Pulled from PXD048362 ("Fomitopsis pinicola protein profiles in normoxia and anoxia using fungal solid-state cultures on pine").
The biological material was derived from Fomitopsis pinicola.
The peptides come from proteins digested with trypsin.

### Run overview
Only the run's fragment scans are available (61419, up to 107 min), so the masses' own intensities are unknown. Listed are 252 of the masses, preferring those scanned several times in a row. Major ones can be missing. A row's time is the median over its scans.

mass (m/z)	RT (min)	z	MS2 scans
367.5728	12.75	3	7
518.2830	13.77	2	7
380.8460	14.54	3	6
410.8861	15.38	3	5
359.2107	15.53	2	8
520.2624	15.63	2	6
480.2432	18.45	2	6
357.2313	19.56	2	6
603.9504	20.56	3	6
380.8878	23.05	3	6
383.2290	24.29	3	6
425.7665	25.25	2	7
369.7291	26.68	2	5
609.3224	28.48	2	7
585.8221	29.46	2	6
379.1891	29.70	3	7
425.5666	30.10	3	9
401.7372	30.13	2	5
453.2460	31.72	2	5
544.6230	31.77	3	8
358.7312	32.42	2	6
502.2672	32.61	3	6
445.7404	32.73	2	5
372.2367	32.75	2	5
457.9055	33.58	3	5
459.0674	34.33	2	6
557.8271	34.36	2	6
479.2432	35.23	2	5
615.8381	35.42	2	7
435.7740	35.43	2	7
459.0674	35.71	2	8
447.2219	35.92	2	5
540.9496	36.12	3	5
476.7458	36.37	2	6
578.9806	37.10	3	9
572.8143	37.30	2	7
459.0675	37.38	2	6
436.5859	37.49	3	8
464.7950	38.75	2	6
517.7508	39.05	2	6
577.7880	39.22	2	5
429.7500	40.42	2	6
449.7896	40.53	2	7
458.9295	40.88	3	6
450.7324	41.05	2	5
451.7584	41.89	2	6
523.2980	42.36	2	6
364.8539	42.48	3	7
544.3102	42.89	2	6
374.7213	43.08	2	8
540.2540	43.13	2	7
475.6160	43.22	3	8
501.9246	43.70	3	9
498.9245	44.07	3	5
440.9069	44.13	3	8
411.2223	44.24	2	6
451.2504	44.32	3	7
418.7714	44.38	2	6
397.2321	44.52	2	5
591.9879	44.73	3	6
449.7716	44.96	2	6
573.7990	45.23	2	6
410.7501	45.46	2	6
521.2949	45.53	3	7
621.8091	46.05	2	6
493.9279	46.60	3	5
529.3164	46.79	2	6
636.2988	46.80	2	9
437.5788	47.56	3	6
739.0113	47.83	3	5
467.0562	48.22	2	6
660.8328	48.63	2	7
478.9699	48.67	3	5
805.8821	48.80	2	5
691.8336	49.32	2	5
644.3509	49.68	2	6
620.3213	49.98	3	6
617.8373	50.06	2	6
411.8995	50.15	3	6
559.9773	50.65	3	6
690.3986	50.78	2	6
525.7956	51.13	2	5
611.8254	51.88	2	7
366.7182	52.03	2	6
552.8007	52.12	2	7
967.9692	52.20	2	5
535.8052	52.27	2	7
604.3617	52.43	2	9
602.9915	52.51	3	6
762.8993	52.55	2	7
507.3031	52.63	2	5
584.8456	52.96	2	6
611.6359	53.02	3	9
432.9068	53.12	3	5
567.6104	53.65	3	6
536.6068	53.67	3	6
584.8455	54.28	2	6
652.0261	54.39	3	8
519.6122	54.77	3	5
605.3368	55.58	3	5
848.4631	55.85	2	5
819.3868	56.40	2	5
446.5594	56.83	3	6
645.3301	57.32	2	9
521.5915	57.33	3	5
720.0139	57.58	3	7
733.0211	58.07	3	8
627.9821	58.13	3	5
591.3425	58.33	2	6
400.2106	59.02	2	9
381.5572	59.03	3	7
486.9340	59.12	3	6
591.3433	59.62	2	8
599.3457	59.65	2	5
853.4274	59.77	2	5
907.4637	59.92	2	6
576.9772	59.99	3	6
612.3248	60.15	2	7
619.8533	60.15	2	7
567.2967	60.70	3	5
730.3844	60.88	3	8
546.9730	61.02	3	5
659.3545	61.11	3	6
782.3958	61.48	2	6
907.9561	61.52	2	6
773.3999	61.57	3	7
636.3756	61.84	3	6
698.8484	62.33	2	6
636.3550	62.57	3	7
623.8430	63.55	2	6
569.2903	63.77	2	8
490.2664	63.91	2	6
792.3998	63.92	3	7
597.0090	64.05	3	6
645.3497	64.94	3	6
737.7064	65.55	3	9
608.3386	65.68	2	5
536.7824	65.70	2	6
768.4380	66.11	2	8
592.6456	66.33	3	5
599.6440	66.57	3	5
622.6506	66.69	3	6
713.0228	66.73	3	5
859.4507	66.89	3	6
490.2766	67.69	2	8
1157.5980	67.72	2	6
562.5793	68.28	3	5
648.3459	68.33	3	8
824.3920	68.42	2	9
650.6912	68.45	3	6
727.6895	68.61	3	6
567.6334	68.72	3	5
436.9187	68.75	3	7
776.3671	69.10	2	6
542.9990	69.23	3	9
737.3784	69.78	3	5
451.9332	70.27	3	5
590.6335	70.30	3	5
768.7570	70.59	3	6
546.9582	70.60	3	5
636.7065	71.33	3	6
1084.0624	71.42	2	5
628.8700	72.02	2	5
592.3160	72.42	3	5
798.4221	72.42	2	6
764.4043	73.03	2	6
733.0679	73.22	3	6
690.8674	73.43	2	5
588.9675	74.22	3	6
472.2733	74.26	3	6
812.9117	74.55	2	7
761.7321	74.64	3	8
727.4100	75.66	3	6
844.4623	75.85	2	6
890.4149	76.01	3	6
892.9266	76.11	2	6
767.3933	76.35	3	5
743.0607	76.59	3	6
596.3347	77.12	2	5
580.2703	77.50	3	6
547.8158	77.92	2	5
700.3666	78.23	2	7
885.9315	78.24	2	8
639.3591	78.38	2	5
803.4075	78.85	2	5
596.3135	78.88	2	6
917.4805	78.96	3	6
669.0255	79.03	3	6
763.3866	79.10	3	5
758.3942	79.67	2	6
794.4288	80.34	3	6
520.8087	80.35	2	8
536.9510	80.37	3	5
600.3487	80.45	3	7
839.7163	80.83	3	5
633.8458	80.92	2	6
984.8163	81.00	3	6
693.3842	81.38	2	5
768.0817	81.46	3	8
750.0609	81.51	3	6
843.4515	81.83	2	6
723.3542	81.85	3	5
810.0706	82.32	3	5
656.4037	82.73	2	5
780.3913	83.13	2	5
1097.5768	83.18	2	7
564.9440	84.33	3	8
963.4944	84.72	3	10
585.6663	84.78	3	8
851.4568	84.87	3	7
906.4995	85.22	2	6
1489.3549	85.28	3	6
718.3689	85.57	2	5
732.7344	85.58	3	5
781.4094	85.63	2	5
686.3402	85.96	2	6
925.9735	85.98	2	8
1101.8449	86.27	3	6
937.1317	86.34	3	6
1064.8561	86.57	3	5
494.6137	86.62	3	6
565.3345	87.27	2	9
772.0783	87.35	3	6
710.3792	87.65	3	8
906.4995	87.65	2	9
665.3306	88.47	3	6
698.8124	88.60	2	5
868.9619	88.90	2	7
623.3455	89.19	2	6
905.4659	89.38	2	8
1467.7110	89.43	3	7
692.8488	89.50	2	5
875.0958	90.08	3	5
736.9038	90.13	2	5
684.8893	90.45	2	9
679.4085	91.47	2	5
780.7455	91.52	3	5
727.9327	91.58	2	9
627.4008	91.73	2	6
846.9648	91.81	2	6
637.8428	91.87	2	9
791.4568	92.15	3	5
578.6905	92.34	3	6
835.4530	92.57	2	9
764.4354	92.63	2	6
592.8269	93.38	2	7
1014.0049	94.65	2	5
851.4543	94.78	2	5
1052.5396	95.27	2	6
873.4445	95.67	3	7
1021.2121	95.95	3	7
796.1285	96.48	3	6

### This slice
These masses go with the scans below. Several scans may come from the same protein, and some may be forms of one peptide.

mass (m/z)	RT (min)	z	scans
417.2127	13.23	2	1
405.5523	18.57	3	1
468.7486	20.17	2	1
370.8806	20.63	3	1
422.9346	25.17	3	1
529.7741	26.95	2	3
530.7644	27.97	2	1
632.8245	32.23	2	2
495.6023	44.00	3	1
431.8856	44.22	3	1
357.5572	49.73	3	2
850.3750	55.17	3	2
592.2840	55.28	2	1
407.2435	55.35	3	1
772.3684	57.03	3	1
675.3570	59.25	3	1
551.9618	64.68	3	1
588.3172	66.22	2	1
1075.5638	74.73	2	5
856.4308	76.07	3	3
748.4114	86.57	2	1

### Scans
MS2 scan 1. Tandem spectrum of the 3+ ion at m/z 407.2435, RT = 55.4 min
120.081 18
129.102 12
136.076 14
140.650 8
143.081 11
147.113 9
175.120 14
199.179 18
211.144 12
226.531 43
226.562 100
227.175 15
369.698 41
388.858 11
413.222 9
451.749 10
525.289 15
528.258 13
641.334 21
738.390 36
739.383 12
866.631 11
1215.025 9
Rank 1: AALLLPLDTHR
Assignment confidence: 99%
Assignments:
* 175.120 = y1
* 413.222 = y3
* 528.258 = y4
* 641.334 = y5
* 738.390 = y6
* 369.698 = y6++
* 143.081 = b2

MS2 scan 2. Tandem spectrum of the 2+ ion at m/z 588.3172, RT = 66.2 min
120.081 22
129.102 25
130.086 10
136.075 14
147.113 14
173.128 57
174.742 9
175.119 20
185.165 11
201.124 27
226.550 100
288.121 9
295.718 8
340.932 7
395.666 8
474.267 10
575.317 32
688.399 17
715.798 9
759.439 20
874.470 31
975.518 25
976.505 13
Rank 1: SLTDAITGELR
Assignment confidence: 99%
Assignments:
* 175.119 = y1
* 474.267 = y4
* 575.317 = y5
* 688.399 = y6
* 759.439 = y7
* 874.470 = y8
* 975.518 = y9
* 201.124 = b2
* 173.128 = a2
* 288.121 = int(TDA)

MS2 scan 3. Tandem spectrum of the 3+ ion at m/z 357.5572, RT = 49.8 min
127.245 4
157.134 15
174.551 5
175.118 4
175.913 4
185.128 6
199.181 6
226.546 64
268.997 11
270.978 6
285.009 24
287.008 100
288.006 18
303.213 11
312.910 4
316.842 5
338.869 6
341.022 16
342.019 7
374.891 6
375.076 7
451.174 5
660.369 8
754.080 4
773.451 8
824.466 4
Rank 1: LALLELDKR
Assignment confidence: 90%
Assignments:
* 175.118 = y1
* 303.213 = y2
* 660.369 = y5
* 773.451 = y6
* 185.128 = b2
* 157.134 = a2

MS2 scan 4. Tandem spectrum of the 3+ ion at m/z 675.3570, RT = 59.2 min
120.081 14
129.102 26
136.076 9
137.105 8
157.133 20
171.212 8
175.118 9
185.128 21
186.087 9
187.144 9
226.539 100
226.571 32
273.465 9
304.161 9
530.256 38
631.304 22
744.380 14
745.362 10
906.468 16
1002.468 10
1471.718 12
Rank 1: LALQKPEELEELTPEER
Assignment confidence: 90%
Assignments:
* 175.118 = y1
* 304.161 = y2
* 530.256 = y4
* 631.304 = y5
* 744.380 = y6
* 1002.468 = y8
* 185.128 = b2
* 157.133 = a2

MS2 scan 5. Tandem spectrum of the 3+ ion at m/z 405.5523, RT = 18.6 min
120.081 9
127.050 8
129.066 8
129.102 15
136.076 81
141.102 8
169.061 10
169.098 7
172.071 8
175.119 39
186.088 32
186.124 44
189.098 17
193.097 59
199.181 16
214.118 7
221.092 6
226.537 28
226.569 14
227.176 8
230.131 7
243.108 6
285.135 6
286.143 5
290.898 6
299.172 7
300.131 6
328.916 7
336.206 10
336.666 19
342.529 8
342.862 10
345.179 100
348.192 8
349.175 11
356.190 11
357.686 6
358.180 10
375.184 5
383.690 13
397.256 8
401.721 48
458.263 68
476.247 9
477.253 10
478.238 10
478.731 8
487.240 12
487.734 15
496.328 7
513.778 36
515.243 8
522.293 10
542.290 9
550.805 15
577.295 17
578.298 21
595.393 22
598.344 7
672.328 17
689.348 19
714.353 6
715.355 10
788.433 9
Rank 1: GGGQIIPTC(cam)RR
Assignment confidence: 99%
Assignments:
* 175.119 = y1
* 689.348 = y5
* 345.179 = y5++
* 401.721 = y6++
* 458.263 = y7++
* 522.293 = y8++
* 550.805 = y9++
* 172.071 = b3
* 300.131 = b4
* 672.328 = y5-NH3
* 336.666 = y5-NH3++
* 513.778 = y8-NH3++
* 542.290 = y9-NH3++
* 243.108 = int(GGQ)
* 299.172 = int(GQI)
* 356.190 = int(GGQI)
* 515.243 = int(PTC(cam)R)

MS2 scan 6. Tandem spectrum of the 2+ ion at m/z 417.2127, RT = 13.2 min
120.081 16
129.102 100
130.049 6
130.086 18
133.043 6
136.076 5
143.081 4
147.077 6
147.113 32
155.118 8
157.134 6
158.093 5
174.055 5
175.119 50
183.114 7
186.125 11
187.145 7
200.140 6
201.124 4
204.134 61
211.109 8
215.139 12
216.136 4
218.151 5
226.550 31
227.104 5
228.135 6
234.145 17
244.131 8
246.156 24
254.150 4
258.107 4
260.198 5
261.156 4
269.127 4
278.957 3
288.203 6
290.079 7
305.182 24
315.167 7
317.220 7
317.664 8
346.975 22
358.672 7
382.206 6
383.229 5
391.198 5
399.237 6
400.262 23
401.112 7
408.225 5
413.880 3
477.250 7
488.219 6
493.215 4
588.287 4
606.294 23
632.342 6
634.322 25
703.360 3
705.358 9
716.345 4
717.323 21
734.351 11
Rank 1: VQEC(cam)LGK
Assignment confidence: 99%
Assignments:
* 147.113 = y1
* 204.134 = y2
* 317.220 = y3
* 477.250 = y4
* 606.294 = y5
* 734.351 = y6
* 228.135 = b2
* 129.102 = y1-H2O
* 130.086 = y1-NH3
* 186.125 = y2-H2O
* 588.287 = y5-H2O
* 716.345 = y6-H2O
* 717.323 = y6-NH3
* 358.672 = y6-H2O++
* 211.109 = b2-NH3
* 200.140 = a2
* 133.043 = Imm-C(cam)

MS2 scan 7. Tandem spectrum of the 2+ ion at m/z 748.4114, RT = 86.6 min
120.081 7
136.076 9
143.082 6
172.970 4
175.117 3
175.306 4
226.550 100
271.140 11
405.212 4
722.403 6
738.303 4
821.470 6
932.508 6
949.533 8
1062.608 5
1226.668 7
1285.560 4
Rank 1: AAQYLQVYLDALK
Assignment confidence: 99%
Assignments:
* 722.403 = y6
* 821.470 = y7
* 949.533 = y8
* 1062.608 = y9
* 143.082 = b2
* 271.140 = b3
* 932.508 = y8-NH3
* 405.212 = int(QYL)
* 136.076 = Imm-Y

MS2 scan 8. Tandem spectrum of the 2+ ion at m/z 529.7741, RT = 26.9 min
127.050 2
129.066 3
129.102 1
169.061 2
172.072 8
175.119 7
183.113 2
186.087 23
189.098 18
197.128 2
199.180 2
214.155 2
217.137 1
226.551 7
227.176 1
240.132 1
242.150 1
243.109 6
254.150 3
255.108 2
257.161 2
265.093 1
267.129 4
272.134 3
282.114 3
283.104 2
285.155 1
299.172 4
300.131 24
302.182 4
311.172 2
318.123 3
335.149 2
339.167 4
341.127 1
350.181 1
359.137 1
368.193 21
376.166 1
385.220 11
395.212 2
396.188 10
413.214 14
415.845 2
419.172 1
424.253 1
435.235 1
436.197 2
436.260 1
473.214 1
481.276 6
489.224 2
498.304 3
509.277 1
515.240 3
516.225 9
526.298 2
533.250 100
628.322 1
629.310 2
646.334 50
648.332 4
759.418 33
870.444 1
Relative to scan 5, this peptide measures about 156.10 Da lighter. Shared peaks include that scan's b3, b4 and y1. Moved by the same mass: that scan's y5 to 533.250 (y4 here).
Rank 1: GGGQIIPTC(cam)R
Assignment confidence: 99%
Assignments:
* 175.119 = y1
* 335.149 = y2
* 436.197 = y3
* 533.250 = y4
* 646.334 = y5
* 759.418 = y6
* 172.072 = b3
* 300.131 = b4
* 413.214 = b5
* 526.298 = b6
* 318.123 = y2-NH3
* 419.172 = y3-NH3
* 515.240 = y4-H2O
* 516.225 = y4-NH3
* 628.322 = y5-H2O
* 629.310 = y5-NH3
* 870.444 = y7-NH3
* 435.235 = y7-H2O++
* 283.104 = b4-NH3
* 396.188 = b5-NH3
* 509.277 = b6-NH3
* 272.134 = a4
* 385.220 = a5
* 498.304 = a6
* 186.087 = int(GQ)
* 199.180 = int(II-CO)
* 214.155 = int(QI-CO)
* 227.176 = int(II)
* 242.150 = int(QI)
* 243.109 = int(GGQ)
* 299.172 = int(GQI)
* 341.127 = int(PTC(cam)-H2O)
* 359.137 = int(PTC(cam))

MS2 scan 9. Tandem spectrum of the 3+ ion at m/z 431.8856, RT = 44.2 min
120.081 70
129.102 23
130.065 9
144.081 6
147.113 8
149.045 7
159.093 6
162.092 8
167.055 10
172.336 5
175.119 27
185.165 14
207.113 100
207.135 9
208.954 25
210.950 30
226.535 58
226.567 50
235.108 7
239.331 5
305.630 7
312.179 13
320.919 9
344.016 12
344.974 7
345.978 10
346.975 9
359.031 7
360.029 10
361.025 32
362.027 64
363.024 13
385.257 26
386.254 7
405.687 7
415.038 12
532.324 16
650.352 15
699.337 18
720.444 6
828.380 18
Rank 1: no peptide assigned

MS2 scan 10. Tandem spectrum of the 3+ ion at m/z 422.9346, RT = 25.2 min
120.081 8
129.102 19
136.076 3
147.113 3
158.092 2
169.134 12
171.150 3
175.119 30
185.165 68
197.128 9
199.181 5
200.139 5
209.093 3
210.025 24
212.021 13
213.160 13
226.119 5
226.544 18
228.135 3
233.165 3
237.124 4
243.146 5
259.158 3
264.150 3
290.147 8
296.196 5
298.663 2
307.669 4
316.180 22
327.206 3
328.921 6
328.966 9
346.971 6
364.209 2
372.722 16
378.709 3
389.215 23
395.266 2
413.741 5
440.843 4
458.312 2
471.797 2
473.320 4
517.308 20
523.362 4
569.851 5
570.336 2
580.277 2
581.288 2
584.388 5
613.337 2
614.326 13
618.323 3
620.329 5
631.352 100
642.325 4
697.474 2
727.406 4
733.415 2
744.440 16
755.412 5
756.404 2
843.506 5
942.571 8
Rank 1: KPVVVINKVDR
Assignment confidence: 99%
Assignments:
* 175.119 = y1
* 290.147 = y2
* 389.215 = y3
* 517.308 = y4
* 259.158 = y4++
* 631.352 = y5
* 316.180 = y5++
* 744.440 = y6
* 372.722 = y6++
* 843.506 = y7
* 942.571 = y8
* 569.851 = y10++
* 523.362 = b5
* 158.092 = y1-NH3
* 613.337 = y5-H2O
* 614.326 = y5-NH3
* 307.669 = y5-NH3++
* 727.406 = y6-NH3
* 364.209 = y6-NH3++
* 413.741 = y7-NH3++
* 169.134 = int(PV-CO)
* 185.165 = int(VI-CO)
* 197.128 = int(PV)
* 200.139 = int(IN-CO)
* 213.160 = int(VI)
* 228.135 = int(IN)
* 243.146 = int(NK)
* 296.196 = int(PVV)
* 395.266 = int(PVVV)

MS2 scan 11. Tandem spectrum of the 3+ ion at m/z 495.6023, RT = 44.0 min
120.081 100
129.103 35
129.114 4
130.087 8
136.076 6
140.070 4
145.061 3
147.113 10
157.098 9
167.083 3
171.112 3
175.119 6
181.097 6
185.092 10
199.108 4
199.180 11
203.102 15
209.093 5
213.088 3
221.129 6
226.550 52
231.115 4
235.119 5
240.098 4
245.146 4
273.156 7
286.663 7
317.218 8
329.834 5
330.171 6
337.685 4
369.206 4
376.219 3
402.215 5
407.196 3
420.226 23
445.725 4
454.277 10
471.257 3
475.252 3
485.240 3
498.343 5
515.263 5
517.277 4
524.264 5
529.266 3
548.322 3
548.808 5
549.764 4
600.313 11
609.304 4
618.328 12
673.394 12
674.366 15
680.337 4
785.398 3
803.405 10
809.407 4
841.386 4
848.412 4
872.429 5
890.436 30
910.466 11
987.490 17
Rank 1: LRPEVSEAVLDEK
Assignment confidence: 25%
Assignments:
* 147.113 = y1
* 674.366 = y6
* 337.685 = y6++
* 803.405 = y7
* 402.215 = y7++
* 890.436 = y8
* 445.725 = y8++
* 129.103 = y1-H2O
* 130.087 = y1-NH3
* 785.398 = y7-H2O
* 872.429 = y8-H2O
* 175.119 = b3-H2O++
* 129.114 = Imm-R

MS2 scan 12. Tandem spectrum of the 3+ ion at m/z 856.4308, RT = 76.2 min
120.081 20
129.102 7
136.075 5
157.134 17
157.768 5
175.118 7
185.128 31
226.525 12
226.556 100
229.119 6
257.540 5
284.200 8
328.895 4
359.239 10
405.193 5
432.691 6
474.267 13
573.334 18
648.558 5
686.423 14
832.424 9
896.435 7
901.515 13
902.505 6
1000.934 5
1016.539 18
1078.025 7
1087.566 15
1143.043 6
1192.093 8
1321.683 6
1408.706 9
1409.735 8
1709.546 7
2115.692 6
Rank 1: ALVENGGDKFQSSFADSQLVDALR
Assignment confidence: 99%
Assignments:
* 175.118 = y1
* 359.239 = y3
* 474.267 = y4
* 573.334 = y5
* 686.423 = y6
* 901.515 = y8
* 1016.539 = y9
* 1087.566 = y10
* 1321.683 = y12
* 1408.706 = y13
* 1078.025 = y20++
* 1192.093 = y22++
* 185.128 = b2
* 284.200 = b3
* 157.134 = a2
* 229.119 = int(VE)
* 120.081 = Imm-F

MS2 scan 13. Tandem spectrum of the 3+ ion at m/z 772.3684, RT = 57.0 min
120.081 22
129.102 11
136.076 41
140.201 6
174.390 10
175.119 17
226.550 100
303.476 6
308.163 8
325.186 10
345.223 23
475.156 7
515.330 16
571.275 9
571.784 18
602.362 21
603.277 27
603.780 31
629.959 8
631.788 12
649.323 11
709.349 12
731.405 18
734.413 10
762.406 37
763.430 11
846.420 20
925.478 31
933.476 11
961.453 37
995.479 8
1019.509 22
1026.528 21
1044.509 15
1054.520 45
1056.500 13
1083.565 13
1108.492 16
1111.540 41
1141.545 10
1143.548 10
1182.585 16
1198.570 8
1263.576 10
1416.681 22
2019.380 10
Rank 1: YRVETLYEGPMDDESAIGIR as its M+1 isotope
Assignment confidence: 85%
Assignments:
* 175.119 = y1
* 345.223 = y3
* 649.323 = b5
* 762.406 = b6
* 925.478 = b7
* 1054.520 = b8
* 1111.540 = b9
* 1026.528 = a8
* 136.076 = Imm-Y

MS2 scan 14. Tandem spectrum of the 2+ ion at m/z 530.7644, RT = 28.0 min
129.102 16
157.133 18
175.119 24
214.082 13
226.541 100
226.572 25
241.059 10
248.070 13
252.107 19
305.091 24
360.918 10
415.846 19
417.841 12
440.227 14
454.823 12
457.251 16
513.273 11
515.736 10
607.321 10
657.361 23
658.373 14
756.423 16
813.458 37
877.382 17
Rank 1: SC(cam)GVSLPGQR
Assignment confidence: 99%
Assignments:
* 175.119 = y1
* 457.251 = y4
* 657.361 = y6
* 813.458 = y8
* 248.070 = b2
* 305.091 = b3
* 440.227 = y4-NH3

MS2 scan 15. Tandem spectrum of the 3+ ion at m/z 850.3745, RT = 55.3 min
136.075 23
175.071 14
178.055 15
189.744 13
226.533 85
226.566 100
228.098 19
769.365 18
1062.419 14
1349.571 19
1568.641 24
Rank 1: SSATYGSDIVGYSAEYEAEEHQR
Assignment confidence: 60%
Assignments:
* 769.365 = y6
* 1568.641 = y13
* 175.071 = b2
* 228.098 = b3-H2O
* 136.075 = Imm-Y

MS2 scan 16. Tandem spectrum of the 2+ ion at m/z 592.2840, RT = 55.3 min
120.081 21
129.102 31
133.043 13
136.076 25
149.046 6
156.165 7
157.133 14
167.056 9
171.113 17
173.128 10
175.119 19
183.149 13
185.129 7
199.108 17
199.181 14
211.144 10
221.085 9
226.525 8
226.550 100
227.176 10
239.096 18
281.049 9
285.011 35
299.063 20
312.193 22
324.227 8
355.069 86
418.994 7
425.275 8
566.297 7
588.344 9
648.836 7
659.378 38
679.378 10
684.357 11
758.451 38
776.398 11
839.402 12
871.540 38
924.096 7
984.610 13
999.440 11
Rank 1: ALC(cam)C(cam)LLYDR
Assignment confidence: 90%
Assignments:
* 175.119 = y1
* 566.297 = y4
* 679.378 = y5
* 839.402 = y6
* 999.440 = y7
* 185.129 = b2
* 157.133 = a2
* 133.043 = Imm-C(cam)
* 136.076 = Imm-Y
Likely co-fragmented peptide: TPILVATAVAAR (2+, m/z 591.86): b2 199.108, b3 312.193, b4 425.275, y6 588.344, y8 758.451, y9 871.540

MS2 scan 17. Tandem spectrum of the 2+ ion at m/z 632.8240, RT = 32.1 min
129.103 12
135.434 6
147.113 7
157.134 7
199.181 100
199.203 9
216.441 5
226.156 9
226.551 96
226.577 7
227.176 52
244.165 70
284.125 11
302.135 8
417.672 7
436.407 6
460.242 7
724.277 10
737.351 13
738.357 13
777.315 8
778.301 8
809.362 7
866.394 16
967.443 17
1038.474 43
Rank 1: LLATEYNTDPK
Assignment confidence: 99%
Assignments:
* 147.113 = y1
* 244.165 = y2
* 460.242 = y4
* 737.351 = y6
* 866.394 = y7
* 967.443 = y8
* 1038.474 = y9
* 227.176 = b2
* 129.103 = y1-H2O
* 226.156 = y2-H2O
* 199.181 = a2
* 284.125 = int(ATE-H2O)
* 302.135 = int(ATE)

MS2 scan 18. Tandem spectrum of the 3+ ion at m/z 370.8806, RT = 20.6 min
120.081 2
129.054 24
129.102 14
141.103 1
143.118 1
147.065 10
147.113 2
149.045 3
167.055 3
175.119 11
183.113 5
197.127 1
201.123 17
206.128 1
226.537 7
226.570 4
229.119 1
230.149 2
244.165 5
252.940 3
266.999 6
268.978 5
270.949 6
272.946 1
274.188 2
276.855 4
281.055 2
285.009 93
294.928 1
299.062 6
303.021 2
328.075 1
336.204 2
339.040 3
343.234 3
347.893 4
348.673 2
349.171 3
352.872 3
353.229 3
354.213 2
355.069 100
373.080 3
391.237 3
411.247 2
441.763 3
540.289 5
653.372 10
Rank 1: DLTKIEHVR
Assignment confidence: 90%
Assignments:
* 175.119 = y1
* 274.188 = y2
* 411.247 = y3
* 206.128 = y3++
* 540.289 = y4
* 653.372 = y5
* 391.237 = y6++
* 441.763 = y7++
* 229.119 = b2
* 201.123 = a2

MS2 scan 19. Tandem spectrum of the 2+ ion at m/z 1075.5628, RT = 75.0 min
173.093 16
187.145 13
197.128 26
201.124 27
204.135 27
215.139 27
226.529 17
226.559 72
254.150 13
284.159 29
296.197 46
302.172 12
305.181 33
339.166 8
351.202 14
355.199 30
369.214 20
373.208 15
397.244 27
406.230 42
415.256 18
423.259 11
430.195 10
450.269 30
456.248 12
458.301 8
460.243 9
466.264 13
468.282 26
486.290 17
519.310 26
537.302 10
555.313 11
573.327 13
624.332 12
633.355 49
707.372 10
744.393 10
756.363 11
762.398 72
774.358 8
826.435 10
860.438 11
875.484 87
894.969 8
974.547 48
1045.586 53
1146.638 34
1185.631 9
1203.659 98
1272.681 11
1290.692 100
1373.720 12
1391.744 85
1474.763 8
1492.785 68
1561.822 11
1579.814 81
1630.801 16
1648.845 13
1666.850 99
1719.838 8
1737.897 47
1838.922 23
Rank 1: no reliable match

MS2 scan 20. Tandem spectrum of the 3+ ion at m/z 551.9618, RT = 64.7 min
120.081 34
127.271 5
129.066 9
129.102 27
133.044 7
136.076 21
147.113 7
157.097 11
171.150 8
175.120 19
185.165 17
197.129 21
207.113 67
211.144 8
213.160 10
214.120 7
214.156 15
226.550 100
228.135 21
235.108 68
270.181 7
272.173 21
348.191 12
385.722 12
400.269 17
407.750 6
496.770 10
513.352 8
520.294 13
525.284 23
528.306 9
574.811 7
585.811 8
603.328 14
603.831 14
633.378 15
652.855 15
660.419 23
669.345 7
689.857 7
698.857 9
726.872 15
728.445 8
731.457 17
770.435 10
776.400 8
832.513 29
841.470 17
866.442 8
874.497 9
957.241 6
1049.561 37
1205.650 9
Rank 1: QIQNDTLAHLIMTR
Assignment confidence: 90%
Assignments:
* 175.120 = y1
* 520.294 = y4
* 633.378 = y5
* 770.435 = y6
* 385.722 = y6++
* 841.470 = y7
* 528.306 = y9++
* 585.811 = y10++
* 689.857 = b12++
* 866.442 = b8-H2O
* 214.156 = a2
Likely co-fragmented peptide: SFIVGVGC(cam)TAFIKPR (3+, m/z 551.30): b2 235.108, y2 272.173, b3 348.191, y3 400.269, y4 513.352, y5 660.419, y6 731.457, y9 1049.561, y11 1205.650

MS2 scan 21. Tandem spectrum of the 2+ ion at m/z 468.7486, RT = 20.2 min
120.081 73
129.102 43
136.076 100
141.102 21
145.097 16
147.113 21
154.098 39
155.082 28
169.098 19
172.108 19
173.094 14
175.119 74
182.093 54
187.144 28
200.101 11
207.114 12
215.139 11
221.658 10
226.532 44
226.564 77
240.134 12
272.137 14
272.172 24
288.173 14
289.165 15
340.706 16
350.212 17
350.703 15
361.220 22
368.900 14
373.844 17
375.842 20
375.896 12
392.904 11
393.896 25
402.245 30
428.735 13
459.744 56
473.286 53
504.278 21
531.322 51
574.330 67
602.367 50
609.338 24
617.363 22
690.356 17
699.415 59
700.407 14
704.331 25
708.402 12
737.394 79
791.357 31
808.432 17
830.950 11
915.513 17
Rank 1: QAYTALNR
Assignment confidence: 99%
Assignments:
* 175.119 = y1
* 289.165 = y2
* 402.245 = y3
* 473.286 = y4
* 574.330 = y5
* 737.394 = y6
* 808.432 = y7
* 200.101 = b2
* 272.137 = y2-NH3
* 182.093 = b2-H2O
* 172.108 = a2
* 459.744 = parent-H2O++
* 136.076 = Imm-Y
Likely co-fragmented peptide: TLKHEVPAAVSVR (3+, m/z 469.61): b2 215.139, y3 361.220, y5 531.322, y6 602.367, b5 609.338, y7 699.415, b6 708.402

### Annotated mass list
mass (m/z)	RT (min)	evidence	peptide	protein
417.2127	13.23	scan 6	VQEC(cam)LGK	VHS domain-containing protein (S8FJH0)
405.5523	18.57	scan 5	GGGQIIPTC(cam)RR	Elongation factor 2 (A0A165UIW9)
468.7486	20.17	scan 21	QAYTALNR	VHS domain-containing protein (S8FJH0)
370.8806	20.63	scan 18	DLTKIEHVR	Actin cytoskeleton organization protein (S8E167)
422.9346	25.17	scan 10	KPVVVINKVDR	Elongation factor 2 (A0A165UIW9)
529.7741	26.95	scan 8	GGGQIIPTC(cam)R	Elongation factor 2 (A0A165UIW9)
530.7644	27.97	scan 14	SC(cam)GVSLPGQR	VHS domain-containing protein (S8FJH0)
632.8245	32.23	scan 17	LLATEYNTDPK	VHS domain-containing protein (S8FJH0)
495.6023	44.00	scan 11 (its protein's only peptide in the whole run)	LRPEVSEAVLDEK (only a guess)	Uncharacterized protein (S8FVP6), if the peptide is right (rests on one peptide)
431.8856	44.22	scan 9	no label	-
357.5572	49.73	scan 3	LALLELDKR	Actin cytoskeleton organization protein (S8E167)
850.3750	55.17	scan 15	SSATYGSDIVGYSAEYEAEEHQR (uncertain)	VHS domain-containing protein (S8FJH0), if the peptide is right
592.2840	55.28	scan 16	ALC(cam)C(cam)LLYDR	VPS9 domain-containing protein (S8EDJ8)
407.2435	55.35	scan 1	AALLLPLDTHR	VPS9 domain-containing protein (S8EDJ8)
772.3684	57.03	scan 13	YRVETLYEGPMDDESAIGIR as its M+1 isotope	Elongation factor 2 (A0A165UIW9)
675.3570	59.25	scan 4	LALQKPEELEELTPEER	Actin cytoskeleton organization protein (S8E167)
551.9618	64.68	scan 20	QIQNDTLAHLIMTR	Actin cytoskeleton organization protein (S8E167)
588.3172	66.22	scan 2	SLTDAITGELR	VPS9 domain-containing protein (S8EDJ8)
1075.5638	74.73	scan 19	no label	-
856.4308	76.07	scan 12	ALVENGGDKFQSSFADSQLVDALR	VHS domain-containing protein (S8FJH0)
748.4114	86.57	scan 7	AAQYLQVYLDALK	Actin cytoskeleton organization protein (S8E167)

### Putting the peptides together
- Scans 1, 2 and 16: 3 peptides of VPS9 domain-containing protein (FOMPIDRAFT_1035677, S8EDJ8, Fomitopsis schrenkii). These scans cover residues 146-156, 381-391 and 561-569 of its 1160 residues.
- Scans 3, 4, 7, 18 and 20: 5 peptides of Actin cytoskeleton organization protein (FOMPIDRAFT_1031393, S8E167, Fomitopsis schrenkii). These scans cover residues 303-311, 402-414, 499-512, 577-585 and 699-715 of its 936 residues.
- Scans 5, 8, 10 and 13: 4 peptides of Elongation factor 2 (DAEQUDRAFT_15635, A0A165UIW9, Daedalea quercina). These scans cover residues 152-162, 351-370 and 701-711 of its 842 residues.
- Scans 6, 12, 14, 17 and 21: 5 peptides of VHS domain-containing protein (FOMPIDRAFT_1023235, S8FJH0, Fomitopsis schrenkii). These scans cover residues 9-16, 85-119, 150-159 and 295-301 of its 501 residues. Scan 15 may belong here too.